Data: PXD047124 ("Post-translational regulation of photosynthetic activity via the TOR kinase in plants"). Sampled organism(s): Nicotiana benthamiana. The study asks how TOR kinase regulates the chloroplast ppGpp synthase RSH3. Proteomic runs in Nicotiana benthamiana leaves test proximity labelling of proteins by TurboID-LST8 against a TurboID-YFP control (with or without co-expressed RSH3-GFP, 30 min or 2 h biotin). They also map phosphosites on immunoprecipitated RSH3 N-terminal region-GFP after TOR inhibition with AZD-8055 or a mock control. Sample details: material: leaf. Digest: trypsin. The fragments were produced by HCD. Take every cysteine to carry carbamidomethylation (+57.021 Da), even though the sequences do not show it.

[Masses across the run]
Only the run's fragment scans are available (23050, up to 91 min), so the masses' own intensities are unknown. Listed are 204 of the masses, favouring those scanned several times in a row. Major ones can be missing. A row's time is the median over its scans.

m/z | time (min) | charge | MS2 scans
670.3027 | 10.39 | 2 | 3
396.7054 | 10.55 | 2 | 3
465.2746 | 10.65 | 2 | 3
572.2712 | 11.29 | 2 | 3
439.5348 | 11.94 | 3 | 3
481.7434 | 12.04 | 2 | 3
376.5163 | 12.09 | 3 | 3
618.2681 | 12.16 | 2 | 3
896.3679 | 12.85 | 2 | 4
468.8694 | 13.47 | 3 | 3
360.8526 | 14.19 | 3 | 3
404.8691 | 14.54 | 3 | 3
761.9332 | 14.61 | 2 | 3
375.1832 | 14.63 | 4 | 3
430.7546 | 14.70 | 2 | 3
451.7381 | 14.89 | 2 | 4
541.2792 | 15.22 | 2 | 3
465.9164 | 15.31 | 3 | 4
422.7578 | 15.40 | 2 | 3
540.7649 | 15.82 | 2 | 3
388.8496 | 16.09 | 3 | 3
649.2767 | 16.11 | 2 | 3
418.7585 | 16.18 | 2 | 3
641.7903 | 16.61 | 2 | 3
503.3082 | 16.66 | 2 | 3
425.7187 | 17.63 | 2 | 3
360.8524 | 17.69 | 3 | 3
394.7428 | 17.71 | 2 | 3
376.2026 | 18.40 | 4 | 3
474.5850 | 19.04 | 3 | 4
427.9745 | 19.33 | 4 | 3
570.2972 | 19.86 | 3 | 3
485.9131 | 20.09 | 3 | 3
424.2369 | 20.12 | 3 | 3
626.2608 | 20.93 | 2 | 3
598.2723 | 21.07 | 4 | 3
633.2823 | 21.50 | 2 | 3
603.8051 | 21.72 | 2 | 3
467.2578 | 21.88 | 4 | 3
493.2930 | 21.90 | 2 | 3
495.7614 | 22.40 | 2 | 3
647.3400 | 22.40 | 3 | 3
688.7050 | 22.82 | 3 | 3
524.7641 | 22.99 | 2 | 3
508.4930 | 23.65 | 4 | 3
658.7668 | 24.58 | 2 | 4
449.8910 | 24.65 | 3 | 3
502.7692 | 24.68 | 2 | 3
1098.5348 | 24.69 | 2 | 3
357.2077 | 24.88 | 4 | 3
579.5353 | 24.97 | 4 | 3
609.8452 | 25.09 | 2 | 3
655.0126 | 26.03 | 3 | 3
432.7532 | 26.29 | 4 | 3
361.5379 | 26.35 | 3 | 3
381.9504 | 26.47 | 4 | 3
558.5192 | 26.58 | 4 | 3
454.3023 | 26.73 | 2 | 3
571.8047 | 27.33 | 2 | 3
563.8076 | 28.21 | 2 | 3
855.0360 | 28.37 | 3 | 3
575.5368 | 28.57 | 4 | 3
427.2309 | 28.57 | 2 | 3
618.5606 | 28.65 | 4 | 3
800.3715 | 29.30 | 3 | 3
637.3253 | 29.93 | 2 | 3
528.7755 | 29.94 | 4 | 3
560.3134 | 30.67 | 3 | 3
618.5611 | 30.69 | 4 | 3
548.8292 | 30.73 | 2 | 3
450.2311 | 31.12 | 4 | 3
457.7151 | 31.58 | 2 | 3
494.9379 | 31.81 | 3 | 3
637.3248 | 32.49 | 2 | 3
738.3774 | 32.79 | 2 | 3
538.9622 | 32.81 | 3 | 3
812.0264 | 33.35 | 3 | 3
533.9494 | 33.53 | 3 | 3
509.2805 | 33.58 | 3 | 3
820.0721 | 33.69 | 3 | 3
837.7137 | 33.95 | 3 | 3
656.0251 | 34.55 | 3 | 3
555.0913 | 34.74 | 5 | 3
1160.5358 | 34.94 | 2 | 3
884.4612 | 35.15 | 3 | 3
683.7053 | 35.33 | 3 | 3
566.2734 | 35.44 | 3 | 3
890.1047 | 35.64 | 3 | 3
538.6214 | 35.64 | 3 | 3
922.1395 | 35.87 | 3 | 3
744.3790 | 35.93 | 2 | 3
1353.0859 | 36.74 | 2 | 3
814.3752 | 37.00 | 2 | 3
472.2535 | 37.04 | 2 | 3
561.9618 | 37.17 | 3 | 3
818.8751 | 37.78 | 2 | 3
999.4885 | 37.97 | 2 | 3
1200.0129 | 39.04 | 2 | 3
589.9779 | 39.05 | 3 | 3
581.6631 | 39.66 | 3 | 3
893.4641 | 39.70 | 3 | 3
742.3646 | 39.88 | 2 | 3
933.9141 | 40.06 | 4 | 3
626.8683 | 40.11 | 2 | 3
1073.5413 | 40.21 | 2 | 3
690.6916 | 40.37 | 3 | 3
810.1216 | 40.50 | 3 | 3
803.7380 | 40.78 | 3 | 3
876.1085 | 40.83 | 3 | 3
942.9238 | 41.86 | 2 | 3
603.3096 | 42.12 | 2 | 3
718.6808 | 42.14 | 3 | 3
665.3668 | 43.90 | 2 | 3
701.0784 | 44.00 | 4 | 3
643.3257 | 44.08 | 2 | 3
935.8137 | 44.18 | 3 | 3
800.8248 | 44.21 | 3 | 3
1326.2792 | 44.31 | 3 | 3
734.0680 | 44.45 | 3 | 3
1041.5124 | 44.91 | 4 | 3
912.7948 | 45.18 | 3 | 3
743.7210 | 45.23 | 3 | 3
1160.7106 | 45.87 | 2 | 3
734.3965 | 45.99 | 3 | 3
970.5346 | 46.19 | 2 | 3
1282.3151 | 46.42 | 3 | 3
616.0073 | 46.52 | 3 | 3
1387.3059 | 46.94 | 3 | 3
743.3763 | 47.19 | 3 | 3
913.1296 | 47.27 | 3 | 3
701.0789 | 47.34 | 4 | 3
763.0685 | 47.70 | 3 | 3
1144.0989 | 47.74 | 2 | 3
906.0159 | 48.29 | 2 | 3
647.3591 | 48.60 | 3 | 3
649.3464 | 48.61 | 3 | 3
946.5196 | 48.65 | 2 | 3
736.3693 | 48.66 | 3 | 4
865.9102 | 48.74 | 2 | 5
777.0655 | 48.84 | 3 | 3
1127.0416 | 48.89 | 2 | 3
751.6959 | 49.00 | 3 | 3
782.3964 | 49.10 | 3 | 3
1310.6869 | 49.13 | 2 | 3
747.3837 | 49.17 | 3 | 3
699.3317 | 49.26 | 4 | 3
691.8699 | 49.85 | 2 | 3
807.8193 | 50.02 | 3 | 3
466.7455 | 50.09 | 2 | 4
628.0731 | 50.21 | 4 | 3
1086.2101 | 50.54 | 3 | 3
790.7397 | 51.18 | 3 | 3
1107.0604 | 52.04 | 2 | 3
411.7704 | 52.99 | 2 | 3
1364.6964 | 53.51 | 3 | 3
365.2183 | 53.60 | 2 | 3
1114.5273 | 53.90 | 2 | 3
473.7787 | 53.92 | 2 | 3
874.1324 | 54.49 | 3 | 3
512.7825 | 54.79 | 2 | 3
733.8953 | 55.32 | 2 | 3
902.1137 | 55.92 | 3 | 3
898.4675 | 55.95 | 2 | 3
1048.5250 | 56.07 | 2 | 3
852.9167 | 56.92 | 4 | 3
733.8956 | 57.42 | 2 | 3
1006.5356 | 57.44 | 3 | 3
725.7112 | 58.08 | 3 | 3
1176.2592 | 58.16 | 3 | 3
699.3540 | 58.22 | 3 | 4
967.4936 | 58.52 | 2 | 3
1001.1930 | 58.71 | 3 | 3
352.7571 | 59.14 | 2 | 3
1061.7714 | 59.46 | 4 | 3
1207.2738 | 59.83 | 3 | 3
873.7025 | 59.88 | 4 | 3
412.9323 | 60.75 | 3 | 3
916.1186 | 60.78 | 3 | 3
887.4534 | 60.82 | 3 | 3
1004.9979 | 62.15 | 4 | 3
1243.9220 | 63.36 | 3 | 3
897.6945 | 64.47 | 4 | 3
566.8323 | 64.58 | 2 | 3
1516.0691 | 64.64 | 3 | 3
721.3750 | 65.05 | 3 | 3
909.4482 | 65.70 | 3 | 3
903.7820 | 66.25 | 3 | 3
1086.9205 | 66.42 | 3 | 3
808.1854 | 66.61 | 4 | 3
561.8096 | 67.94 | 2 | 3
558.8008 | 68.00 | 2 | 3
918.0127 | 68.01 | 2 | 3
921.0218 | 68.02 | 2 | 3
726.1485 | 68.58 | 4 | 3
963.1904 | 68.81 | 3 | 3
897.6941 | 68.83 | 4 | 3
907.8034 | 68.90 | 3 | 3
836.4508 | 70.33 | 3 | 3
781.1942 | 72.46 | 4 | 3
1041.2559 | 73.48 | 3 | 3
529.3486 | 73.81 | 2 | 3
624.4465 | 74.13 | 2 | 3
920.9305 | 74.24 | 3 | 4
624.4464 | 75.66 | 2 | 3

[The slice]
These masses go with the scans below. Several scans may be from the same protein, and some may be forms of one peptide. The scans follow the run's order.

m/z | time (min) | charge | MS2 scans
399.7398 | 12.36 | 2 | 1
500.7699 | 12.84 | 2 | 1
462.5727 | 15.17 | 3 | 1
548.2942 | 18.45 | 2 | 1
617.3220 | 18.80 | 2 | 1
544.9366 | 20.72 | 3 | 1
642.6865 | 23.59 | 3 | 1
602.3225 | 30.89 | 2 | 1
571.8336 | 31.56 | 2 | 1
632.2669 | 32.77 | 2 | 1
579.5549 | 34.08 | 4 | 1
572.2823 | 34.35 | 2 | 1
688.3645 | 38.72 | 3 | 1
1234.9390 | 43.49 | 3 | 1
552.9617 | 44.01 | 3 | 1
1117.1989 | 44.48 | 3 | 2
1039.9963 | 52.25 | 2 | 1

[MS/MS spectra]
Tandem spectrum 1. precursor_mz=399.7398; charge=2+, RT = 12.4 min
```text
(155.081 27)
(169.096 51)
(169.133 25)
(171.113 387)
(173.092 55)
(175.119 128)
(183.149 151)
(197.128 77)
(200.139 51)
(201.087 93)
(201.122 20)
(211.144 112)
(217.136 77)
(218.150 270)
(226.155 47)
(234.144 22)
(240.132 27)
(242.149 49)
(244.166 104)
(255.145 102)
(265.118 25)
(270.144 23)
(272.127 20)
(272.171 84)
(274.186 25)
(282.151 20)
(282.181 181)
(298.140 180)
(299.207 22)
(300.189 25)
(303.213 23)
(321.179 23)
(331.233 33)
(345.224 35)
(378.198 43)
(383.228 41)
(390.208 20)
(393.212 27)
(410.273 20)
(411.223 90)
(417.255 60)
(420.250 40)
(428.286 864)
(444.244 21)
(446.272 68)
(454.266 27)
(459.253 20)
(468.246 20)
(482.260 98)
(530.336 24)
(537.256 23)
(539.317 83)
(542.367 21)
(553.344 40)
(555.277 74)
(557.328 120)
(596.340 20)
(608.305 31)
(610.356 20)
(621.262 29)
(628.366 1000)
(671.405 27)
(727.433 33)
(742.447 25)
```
Annotation: 218.150: y2, 331.233: y3, 428.286: y4, 557.328: y5, 628.366: y6, 727.433: y7, 171.113: b2, 242.149: b3, 468.246: b5, 200.139: y2-H2O, 201.122: y2-NH3, 410.273: y4-H2O, 539.317: y5-H2O, 610.356: y6-H2O, 173.092: int(AE-CO), 183.149: int(PI-CO), 201.087: int(AE), 211.144: int(PI), 282.181: int(PIA), 298.140: int(AEP), 411.223: int(AEPI)
Interpretation: AVAEPIAK 99%

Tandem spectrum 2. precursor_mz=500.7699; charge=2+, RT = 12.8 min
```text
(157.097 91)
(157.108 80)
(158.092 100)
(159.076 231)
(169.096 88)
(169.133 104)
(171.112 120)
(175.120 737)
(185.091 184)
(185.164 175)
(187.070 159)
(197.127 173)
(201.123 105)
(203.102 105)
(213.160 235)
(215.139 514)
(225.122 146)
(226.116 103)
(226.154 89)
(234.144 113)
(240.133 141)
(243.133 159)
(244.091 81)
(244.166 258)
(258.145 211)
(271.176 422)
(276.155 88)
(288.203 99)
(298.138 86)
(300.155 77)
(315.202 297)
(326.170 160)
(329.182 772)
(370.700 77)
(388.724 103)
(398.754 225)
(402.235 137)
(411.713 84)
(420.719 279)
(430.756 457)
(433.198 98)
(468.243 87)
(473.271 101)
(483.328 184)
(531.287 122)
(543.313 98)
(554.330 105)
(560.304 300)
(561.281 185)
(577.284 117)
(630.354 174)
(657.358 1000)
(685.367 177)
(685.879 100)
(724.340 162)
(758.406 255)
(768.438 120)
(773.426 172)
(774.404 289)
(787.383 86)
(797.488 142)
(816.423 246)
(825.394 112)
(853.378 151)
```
Annotation: 315.202: y3, 402.235: y4, 473.271: y5, 560.304: y6, 657.358: y7, 329.182: y7 2+, 758.406: y8, 243.133: b2, 201.123: y2-NH3, 370.700: y8-H2O 2+, 225.122: b2-H2O, 326.170: b3-H2O, 215.139: a2
Interpretation: ELTPSASPAK 99%
Probable second peptide in the scan: DAGEVQEVR/2 at m/z 501.75, with 175.120: y1, 187.070: b2, 244.091: b3, 531.287: y4, 630.354: y5, 816.423: y7

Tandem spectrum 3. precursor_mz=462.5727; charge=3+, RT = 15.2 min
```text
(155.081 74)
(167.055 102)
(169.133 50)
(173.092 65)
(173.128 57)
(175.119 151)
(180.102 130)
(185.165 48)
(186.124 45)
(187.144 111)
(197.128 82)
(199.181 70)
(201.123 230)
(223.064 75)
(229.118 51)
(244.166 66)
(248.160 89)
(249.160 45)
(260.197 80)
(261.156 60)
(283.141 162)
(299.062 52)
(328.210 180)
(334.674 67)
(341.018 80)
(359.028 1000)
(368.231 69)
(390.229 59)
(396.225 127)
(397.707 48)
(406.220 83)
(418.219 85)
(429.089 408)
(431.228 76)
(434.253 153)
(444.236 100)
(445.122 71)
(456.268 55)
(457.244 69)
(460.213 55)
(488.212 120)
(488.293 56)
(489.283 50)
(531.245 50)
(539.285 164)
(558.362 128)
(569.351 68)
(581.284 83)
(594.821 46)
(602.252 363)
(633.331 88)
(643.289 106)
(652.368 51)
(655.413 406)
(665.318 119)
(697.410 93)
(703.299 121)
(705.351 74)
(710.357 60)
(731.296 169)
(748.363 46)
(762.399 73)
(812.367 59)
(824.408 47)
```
Annotation: 260.197: y2, 187.144: y3 2+, 558.362: y5, 655.413: y6, 328.210: y6 2+, 488.212: b4, 602.252: b5, 731.296: b6, 460.213: a4, 703.299: a6, 283.141: int(PGQ), 396.225: int(PGQI)
Interpretation: SRDENEPGQIIK 99%

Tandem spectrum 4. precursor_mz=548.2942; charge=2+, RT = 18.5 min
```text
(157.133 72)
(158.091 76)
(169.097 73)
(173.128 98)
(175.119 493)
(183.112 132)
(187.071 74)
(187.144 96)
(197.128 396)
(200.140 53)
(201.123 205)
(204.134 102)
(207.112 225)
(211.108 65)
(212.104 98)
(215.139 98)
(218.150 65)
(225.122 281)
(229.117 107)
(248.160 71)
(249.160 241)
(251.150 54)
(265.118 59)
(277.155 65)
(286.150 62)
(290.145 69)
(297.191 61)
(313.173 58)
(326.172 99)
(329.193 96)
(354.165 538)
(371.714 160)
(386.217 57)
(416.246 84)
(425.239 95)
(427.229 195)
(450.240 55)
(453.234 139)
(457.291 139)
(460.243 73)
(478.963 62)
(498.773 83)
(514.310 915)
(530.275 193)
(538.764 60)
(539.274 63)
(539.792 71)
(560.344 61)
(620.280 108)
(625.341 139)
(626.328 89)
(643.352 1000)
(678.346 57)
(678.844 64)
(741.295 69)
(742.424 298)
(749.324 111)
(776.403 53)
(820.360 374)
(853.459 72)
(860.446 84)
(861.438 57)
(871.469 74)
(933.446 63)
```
Annotation: 204.134: y2, 457.291: y4, 514.310: y5, 643.352: y6, 742.424: y7, 371.714: y7 2+, 871.469: y8, 225.122: b2, 354.165: b3, 453.234: b4, 625.341: y6-H2O, 626.328: y6-NH3, 313.173: y6-H2O 2+, 853.459: y8-H2O, 427.229: y8-H2O 2+, 207.112: b2-H2O, 197.128: a2, 326.172: a3, 425.239: a4, 187.071: int(EG), 201.123: int(EV-CO), 211.108: int(EV-H2O), 229.117: int(EV)
Interpretation: [Gln->pyro-Glu]-QIEVEGPRGK 99%

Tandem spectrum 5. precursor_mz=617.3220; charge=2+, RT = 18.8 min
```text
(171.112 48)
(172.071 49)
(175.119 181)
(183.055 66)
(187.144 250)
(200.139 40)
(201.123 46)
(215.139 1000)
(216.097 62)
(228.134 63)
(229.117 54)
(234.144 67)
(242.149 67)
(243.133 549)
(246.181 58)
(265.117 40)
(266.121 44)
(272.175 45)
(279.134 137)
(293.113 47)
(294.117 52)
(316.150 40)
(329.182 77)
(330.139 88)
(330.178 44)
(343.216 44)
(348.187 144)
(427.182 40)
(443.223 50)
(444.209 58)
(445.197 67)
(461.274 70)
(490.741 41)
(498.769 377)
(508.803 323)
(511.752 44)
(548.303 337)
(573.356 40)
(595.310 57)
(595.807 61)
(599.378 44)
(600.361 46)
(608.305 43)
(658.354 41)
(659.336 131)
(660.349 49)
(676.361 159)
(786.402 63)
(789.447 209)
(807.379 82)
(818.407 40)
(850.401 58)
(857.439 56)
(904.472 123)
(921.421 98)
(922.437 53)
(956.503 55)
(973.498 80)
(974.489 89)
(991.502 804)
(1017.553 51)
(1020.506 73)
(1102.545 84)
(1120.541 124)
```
Annotation: 234.144: y2, 348.187: y3, 461.274: y4, 548.303: y5, 676.361: y6, 789.447: y7, 904.472: y8, 991.502: y9, 1120.541: y10, 243.133: b2, 330.178: y3-H2O, 658.354: y6-H2O, 659.336: y6-NH3, 973.498: y9-H2O, 1102.545: y10-H2O, 427.182: b4-H2O, 215.139: a2, 200.139: int(LN-CO), 201.123: int(SL), 216.097: int(QS), 228.134: int(LN), 229.117: int(DL), 242.149: int(LQ), 316.150: int(SDL), 329.182: int(LQS), 443.223: int(QSLN), 444.209: int(SDLQ)
Interpretation: LESDLQSLNSK 99%

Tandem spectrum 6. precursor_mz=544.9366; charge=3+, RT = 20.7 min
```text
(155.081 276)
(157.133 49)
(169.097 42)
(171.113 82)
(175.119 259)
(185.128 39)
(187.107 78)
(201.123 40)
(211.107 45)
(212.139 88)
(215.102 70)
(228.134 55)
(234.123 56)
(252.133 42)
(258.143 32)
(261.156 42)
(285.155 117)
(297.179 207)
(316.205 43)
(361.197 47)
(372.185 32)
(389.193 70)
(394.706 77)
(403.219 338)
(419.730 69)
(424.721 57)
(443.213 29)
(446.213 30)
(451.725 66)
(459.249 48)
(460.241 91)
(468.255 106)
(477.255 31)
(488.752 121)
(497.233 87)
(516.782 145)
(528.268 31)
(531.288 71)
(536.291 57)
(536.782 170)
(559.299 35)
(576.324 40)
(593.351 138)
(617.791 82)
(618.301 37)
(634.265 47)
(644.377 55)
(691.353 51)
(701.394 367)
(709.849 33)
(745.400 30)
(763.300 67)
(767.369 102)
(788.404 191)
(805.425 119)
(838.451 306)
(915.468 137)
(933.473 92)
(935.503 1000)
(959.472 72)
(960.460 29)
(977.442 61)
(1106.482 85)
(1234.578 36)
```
Annotation: 634.265: y5, 763.300: y6, 977.442: y8, 1106.482: y9, 1234.578: y10, 617.791: y10 2+, 709.849: y12 2+, 767.369: y13 2+, 215.102: b2, 187.107: a2, 258.143: a3
Interpretation: VDAIKETLENDEEK 90%

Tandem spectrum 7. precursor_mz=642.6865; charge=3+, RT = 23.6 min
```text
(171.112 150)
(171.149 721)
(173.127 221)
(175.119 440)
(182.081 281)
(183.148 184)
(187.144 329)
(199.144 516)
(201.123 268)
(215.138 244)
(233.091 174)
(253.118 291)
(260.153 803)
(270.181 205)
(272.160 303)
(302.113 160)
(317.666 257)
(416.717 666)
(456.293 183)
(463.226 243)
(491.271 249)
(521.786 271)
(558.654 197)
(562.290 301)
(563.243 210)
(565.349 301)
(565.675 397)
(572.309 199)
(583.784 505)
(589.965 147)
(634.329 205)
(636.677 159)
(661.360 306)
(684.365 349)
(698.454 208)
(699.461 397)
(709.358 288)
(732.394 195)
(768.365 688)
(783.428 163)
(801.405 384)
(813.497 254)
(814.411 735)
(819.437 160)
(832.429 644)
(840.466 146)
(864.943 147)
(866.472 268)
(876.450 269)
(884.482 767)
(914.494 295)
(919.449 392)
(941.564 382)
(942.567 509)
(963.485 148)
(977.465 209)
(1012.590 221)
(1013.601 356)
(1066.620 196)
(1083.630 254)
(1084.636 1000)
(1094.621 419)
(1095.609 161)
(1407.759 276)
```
Annotation: 175.119: y1, 260.153: y4 2+, 634.329: y5, 317.666: y5 2+, 832.429: y7, 416.717: y7 2+, 521.786: y9 2+, 572.309: y10 2+, 171.112: b2, 684.365: b6, 783.428: b7, 884.482: b8, 491.271: b9 2+, 1094.621: b10, 1407.759: b13, 814.411: y7-H2O, 866.472: b8-H2O, 1066.620: a10, 636.677: parent-H2O 3+
Interpretation: IGRIEDVTPIPTDSTRR 99%

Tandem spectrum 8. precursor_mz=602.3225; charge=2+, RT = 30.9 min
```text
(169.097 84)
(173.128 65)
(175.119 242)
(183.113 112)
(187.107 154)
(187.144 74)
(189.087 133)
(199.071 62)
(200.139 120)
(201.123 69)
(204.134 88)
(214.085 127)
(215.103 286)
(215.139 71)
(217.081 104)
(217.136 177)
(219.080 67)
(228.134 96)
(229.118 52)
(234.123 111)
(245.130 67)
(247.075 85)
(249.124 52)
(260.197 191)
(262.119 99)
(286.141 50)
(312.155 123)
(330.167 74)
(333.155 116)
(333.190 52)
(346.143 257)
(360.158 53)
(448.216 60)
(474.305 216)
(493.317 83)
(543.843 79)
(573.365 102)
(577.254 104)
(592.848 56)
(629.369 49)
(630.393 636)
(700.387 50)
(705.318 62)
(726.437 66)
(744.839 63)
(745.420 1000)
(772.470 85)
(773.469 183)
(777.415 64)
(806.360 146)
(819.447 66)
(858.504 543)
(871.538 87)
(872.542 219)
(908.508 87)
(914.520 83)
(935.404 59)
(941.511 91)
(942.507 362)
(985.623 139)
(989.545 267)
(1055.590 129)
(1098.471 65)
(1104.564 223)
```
Annotation: 175.119: y1, 474.305: y4, 630.393: y6, 745.420: y7, 858.504: y8, 989.545: y9, 1104.564: y10, 215.103: b2, 346.143: b3, 187.107: a2, 173.128: int(VT-CO), 183.113: int(VT-H2O), 201.123: int(VT), 217.136: int(ML-CO), 219.080: int(DM-CO), 229.118: int(LD), 245.130: int(ML), 247.075: int(DM), 286.141: int(LDG), 360.158: int(DML)
Interpretation: VDMLDGVTVVR 99%

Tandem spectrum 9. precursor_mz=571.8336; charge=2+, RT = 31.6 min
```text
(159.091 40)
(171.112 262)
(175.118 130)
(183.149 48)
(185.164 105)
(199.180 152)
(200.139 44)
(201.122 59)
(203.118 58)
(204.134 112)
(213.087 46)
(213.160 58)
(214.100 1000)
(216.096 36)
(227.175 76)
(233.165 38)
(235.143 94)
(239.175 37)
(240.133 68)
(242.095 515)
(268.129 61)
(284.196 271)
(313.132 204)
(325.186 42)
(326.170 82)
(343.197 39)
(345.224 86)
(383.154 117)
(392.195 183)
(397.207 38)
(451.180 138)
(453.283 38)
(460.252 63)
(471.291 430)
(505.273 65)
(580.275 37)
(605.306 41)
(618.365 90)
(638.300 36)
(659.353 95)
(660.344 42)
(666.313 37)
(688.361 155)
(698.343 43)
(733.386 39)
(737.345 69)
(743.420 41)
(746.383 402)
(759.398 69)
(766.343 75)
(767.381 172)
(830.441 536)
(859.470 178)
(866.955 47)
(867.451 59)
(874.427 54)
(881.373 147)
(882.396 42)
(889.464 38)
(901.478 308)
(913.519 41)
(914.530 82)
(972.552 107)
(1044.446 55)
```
Annotation: 204.134: y2, 471.291: y5, 659.353: y7, 746.383: y8, 859.470: y9, 972.552: y10, 171.112: b2, 284.196: b3, 325.186: int(PGIG)
Interpretation: AVLLSGMPGIGK 99%

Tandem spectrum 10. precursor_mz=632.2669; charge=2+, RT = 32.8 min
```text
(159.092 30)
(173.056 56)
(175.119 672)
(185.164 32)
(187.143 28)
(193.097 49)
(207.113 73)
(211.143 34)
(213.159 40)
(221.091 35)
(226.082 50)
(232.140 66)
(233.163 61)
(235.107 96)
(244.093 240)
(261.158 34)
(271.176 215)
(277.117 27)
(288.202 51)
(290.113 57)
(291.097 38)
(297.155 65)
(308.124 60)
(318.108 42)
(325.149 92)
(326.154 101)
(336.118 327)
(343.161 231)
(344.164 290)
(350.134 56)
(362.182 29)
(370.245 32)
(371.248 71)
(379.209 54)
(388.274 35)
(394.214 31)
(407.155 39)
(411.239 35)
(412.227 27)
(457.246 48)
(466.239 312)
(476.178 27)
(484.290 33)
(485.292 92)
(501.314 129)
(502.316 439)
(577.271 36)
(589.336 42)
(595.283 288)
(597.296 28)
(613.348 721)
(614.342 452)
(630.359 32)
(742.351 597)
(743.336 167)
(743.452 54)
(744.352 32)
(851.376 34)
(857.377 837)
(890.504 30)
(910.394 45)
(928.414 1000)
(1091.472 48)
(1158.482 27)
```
Annotation: 175.119: y1, 232.140: y2, 379.209: y3, 466.239: y4, 595.283: y5, 742.351: y6, 857.377: y7, 928.414: y8, 1091.472: y9, 173.056: b2, 336.118: b3, 407.155: b4, 362.182: y3-NH3, 577.271: y5-H2O, 318.108: b3-H2O, 308.124: a3, 193.097: int(GY-CO), 207.113: int(YA-CO), 221.091: int(GY), 235.107: int(YA), 277.117: int(FE), 350.134: int(YAD)
Interpretation: DGYADFESFGR 99%

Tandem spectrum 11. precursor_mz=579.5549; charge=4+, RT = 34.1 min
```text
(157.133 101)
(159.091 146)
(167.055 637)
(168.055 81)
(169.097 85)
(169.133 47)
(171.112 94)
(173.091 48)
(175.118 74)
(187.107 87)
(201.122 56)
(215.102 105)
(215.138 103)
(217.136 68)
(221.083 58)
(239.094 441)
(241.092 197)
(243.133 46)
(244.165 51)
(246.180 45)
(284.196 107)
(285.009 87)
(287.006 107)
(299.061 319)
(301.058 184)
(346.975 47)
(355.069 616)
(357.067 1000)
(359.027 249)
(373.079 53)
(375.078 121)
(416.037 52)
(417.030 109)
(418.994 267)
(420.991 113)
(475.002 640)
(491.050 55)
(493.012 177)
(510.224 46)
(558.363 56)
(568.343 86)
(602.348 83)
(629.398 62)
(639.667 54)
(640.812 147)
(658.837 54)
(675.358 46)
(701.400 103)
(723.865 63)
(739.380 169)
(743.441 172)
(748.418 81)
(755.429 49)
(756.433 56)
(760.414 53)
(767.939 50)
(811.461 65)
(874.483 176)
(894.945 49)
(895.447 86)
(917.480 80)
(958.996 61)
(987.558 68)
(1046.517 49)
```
Annotation: 246.180: y2, 602.348: y6, 658.837: y12 2+, 894.945: y16 2+, 958.996: y17 2+, 639.667: y17 3+, 739.380: y20 3+, 215.102: b2, 187.107: a2, 895.447: y16 2+ iso1
Interpretation: VDAIKETLENDEEKVGADIVK 90%

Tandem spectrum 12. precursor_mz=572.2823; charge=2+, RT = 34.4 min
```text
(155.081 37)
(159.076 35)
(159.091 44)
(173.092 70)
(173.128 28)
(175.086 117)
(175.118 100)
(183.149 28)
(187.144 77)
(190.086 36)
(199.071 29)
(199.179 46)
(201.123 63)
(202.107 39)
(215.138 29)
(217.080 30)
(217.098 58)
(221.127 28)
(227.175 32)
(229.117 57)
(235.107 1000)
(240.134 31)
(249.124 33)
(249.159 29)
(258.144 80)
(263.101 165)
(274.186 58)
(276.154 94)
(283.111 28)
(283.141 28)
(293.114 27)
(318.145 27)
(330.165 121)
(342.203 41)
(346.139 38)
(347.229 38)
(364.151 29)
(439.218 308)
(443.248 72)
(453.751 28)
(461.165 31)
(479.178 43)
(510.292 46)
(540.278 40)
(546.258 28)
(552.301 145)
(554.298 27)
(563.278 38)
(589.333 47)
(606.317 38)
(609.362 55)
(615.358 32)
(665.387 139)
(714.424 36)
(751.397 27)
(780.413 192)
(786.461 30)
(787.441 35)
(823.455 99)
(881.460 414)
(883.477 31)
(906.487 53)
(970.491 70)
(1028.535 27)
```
Annotation: 276.154: y2, 439.218: y3, 552.301: y4, 665.387: y5, 780.413: y6, 881.460: y7, 1028.535: y8, 263.101: b2, 364.151: b3, 479.178: b4, 258.144: y2-H2O, 346.139: b3-H2O, 461.165: b4-H2O, 235.107: a2, 563.278: parent-H2O 2+, 199.071: int(TD-H2O), 199.179: int(II-CO), 201.123: int(DI-CO), 217.080: int(TD), 221.127: int(FT-CO), 227.175: int(II), 229.117: int(DI), 249.124: int(FT), 293.114: int(YE), 330.165: int(TDI), 342.203: int(DII), 443.248: int(TDII)
Interpretation: DFTDIIYEK 99%

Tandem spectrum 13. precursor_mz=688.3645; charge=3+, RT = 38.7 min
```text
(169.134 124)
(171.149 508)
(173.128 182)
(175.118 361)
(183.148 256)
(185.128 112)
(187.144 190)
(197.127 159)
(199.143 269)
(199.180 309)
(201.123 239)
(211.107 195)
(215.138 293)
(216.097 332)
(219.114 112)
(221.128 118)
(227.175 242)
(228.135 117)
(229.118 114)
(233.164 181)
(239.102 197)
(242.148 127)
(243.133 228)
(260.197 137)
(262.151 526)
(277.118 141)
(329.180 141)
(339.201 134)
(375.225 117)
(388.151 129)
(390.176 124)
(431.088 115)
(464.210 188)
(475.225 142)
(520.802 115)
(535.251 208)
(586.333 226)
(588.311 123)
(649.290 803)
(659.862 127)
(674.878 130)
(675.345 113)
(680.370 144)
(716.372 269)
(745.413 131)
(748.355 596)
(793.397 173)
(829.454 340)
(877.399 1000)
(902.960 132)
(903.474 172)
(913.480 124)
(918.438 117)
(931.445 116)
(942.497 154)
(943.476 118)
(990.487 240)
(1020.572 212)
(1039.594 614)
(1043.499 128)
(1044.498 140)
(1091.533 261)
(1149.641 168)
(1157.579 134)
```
Annotation: 175.118: y1, 262.151: y2, 464.210: y4, 535.251: y5, 649.290: y6, 748.355: y7, 877.399: y8, 990.487: y9, 1091.533: y10, 199.143: b2, 171.149: a2, 329.180: int(SQL)
Interpretation: VVSQLLGFQTIEVNASDSR 99%

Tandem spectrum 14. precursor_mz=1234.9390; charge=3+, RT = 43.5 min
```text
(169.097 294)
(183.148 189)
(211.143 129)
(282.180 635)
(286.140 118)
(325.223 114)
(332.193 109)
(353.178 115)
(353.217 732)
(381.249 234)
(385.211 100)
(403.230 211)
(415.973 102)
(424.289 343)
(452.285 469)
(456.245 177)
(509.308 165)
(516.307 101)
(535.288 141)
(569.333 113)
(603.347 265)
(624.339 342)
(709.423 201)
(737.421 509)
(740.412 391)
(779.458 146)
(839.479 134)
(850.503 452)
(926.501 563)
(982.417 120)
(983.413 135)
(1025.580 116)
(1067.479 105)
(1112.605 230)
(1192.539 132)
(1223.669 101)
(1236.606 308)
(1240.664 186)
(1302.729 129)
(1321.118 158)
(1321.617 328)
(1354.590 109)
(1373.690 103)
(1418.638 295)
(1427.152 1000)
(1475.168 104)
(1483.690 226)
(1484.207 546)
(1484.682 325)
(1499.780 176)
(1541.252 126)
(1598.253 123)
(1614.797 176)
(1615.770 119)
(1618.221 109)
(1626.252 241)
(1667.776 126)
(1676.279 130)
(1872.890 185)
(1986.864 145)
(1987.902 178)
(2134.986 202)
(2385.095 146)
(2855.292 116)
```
Annotation: 332.193: y3, 403.230: y4, 516.307: y5, 603.347: y6, 740.412: y7, 839.479: y8, 926.501: y9, 1025.580: y10, 1112.605: y11, 1240.664: y12, 1499.780: y14, 1614.797: y15, 1067.479: y19 2+, 1192.539: y21 2+, 1321.118: y24 2+, 1427.152: y26 2+, 1483.690: y27 2+, 1626.252: y30 2+, 169.097: b2, 282.180: b3, 353.217: b4, 452.285: b5, 509.308: b6, 624.339: b7, 737.421: b8, 850.503: b9, 1418.638: y26-NH3 2+, 1475.168: y27-NH3 2+, 325.223: a4, 424.289: a5, 709.423: a8, 183.148: int(PI-CO), 211.143: int(PI), 286.140: int(GDI), 381.249: int(PIAV), 385.211: int(VGDI), 1321.617: y24 2+ iso1
Interpretation: APIAVGDIIPDGTVSYFDEQDQMQSVSVHSLAQGK 99%

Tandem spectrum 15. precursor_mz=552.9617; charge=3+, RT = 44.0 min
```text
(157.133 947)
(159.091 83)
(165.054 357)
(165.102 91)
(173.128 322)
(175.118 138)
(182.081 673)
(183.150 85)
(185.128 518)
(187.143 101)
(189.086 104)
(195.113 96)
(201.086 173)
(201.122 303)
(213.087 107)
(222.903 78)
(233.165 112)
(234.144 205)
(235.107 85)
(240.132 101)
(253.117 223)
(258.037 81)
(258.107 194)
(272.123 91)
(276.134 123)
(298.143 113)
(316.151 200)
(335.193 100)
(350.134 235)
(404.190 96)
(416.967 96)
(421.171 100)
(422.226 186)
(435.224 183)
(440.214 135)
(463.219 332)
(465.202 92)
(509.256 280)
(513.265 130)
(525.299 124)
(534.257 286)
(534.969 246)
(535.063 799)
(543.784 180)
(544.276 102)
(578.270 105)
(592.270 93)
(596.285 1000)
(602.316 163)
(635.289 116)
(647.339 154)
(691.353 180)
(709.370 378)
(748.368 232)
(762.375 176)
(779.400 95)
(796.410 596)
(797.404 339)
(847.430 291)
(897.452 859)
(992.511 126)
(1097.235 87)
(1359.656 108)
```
Annotation: 234.144: y2, 335.193: y3, 422.226: y4, 509.256: y5, 596.285: y6, 709.370: y7, 796.410: y8, 897.452: y9, 1359.656: y13, 185.128: b2, 647.339: b6, 578.270: y6-H2O, 691.353: y7-H2O, 992.511: y10-H2O, 157.133: a2, 316.151: int(ISD), 350.134: int(SDF), 463.219: int(ISDF)
Interpretation: AIISDFITSLSSSTSK 99%

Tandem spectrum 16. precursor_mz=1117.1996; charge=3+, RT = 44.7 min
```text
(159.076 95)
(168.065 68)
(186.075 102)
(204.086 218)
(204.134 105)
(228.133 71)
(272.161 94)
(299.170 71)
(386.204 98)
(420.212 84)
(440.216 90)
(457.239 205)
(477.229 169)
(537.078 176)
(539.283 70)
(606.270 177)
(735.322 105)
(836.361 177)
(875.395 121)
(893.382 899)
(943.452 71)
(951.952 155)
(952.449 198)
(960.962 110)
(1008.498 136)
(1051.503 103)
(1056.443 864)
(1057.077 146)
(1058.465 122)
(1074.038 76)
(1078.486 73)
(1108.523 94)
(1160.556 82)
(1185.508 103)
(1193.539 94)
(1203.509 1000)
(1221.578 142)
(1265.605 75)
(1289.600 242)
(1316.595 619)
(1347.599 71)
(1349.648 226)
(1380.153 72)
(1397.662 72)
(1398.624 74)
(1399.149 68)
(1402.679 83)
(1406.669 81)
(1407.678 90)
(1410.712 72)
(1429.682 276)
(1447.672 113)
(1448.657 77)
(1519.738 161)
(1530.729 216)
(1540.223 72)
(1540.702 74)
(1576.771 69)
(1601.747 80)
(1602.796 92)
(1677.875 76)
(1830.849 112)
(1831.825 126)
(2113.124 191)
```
Annotation: 204.134: y2, 420.212: y4, 477.229: y5, 606.270: y6, 735.322: y7, 836.361: y8, 893.382: y9, 1056.443: y10, 1203.509: y11, 1316.595: y12, 1429.682: y13, 1530.729: y14, 1601.747: y15, 1830.849: y18, 1397.662: y28 2+, 159.076: b2, 272.161: b3, 386.204: b4, 457.239: b5, 1221.578: b13, 1349.648: b14, 1406.669: b15, 1519.738: b16, 1576.771: b17, 960.962: b21 2+, 1074.038: b23 2+, 1185.508: y11-H2O, 440.216: b5-NH3, 539.283: b6-NH3, 951.952: b21-H2O 2+, 952.449: b21-NH3 2+, 1008.498: b22-H2O 2+, 228.133: int(LN), 299.170: int(ALN), 1407.678: b15 iso1
Interpretation: SALNAVDDGHAGLQGLGGDATLLFYGTEEGSEGK 99%

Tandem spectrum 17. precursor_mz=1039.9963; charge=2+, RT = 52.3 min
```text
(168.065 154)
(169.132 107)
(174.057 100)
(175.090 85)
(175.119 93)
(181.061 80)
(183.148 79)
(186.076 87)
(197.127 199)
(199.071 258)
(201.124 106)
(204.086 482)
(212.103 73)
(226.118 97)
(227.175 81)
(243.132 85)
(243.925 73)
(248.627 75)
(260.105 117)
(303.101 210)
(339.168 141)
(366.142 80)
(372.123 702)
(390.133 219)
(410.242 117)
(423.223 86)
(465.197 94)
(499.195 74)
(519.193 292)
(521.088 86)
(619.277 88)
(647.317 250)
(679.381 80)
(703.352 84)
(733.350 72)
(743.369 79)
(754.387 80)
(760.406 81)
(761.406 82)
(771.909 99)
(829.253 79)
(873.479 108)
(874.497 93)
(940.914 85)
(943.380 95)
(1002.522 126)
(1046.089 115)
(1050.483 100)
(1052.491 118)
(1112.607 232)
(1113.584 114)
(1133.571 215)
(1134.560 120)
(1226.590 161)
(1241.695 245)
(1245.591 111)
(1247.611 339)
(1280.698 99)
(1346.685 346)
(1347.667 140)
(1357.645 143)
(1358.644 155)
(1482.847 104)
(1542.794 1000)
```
Annotation: 175.119: y1, 647.317: y5, 760.406: y6, 873.479: y7, 1002.522: y8, 1133.571: y9, 1247.611: y10, 1346.685: y11, 1542.794: y13, 771.909: y13 2+, 174.057: b1, 303.101: b2, 390.133: b3, 743.369: y6-NH3, 372.123: b3-H2O, 519.193: b4-H2O, 169.132: int(PV-CO), 197.127: int(PV), 227.175: int(LL), 243.132: int(EL), 410.242: int(PVVN)
Interpretation: [Acetyl]-MESFPVVNMELLNTEQR 99%

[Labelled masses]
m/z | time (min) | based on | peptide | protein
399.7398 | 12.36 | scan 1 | AVAEPIAK | 1,4-dihydroxy-2-naphthoyl-CoA synthase (A0A1U7UZC5)
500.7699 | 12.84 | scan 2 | ELTPSASPAK | Replication factor C subunit 1 (A0A1U7XHY1)
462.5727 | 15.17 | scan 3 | SRDENEPGQIIK | 50S ribosomal protein L24, chloroplastic (A0A1U7W5T3)
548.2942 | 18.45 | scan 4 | [Gln->pyro-Glu]-QIEVEGPRGK | 60S ribosomal protein L9-1 (A0A1U7YNN3)
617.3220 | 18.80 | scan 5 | LESDLQSLNSK | Replication factor C subunit 1 (A0A1U7XHY1)
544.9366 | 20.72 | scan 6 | VDAIKETLENDEEK | Chaperonin 60 subunit beta 2, chloroplastic (A0A1U7XDU4)
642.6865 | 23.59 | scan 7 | IGRIEDVTPIPTDSTRR | 40S ribosomal protein S14-2 (A0A1U7X6S8)
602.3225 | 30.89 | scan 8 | VDMLDGVTVVR | 60S ribosomal protein L9-1 (A0A1U7YNN3)
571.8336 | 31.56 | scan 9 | AVLLSGMPGIGK | Replication factor C subunit 1 (A0A1U7XHY1)
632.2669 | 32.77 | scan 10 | DGYADFESFGR | 1,4-dihydroxy-2-naphthoyl-CoA synthase (A0A1U7UZC5)
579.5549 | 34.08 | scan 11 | VDAIKETLENDEEKVGADIVK | Chaperonin 60 subunit beta 2, chloroplastic (A0A1U7XDU4)
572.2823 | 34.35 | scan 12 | DFTDIIYEK | 1,4-dihydroxy-2-naphthoyl-CoA synthase (A0A1U7UZC5)
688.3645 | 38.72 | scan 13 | VVSQLLGFQTIEVNASDSR | Replication factor C subunit 1 (A0A1U7XHY1)
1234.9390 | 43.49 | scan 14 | APIAVGDIIPDGTVSYFDEQDQMQSVSVHSLAQGK | Glutaredoxin-dependent peroxiredoxin (R9W2E1)
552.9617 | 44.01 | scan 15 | AIISDFITSLSSSTSK | Protein EXORDIUM-like (A0A1U7WIF9)
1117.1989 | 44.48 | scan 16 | SALNAVDDGHAGLQGLGGDATLLFYGTEEGSEGK | 1,4-dihydroxy-2-naphthoyl-CoA synthase (A0A1U7UZC5)
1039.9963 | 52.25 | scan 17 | [Acetyl]-MESFPVVNMELLNTEQR | NbACO2a

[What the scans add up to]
- Scans 1, 10, 12 and 16: 4 peptides of 1,4-dihydroxy-2-naphthoyl-CoA synthase (LOC104210817, A0A1U7UZC5, Nicotiana sylvestris). These scans cover residues 70-86, 144-154 and 283-316 of its 334 residues.
- Scans 2, 5, 9 and 13: 4 peptides of Replication factor C subunit 1 (LOC104236918, A0A1U7XHY1, Nicotiana sylvestris). These scans cover residues 362-371, 436-447, 453-471 and 937-947 of its 998 residues.
- Scans 4 and 8: 2 peptides of 60S ribosomal protein L9-1 (LOC104248939, A0A1U7YNN3, Nicotiana sylvestris). These scans cover residues 24-33 and 129-139 of its 194 residues.
- Scans 6 and 11: 2 peptides of Chaperonin 60 subunit beta 2, chloroplastic (LOC104237729, A0A1U7XDU4, Nicotiana sylvestris). These scans cover residues 479-499 of its 599 residues.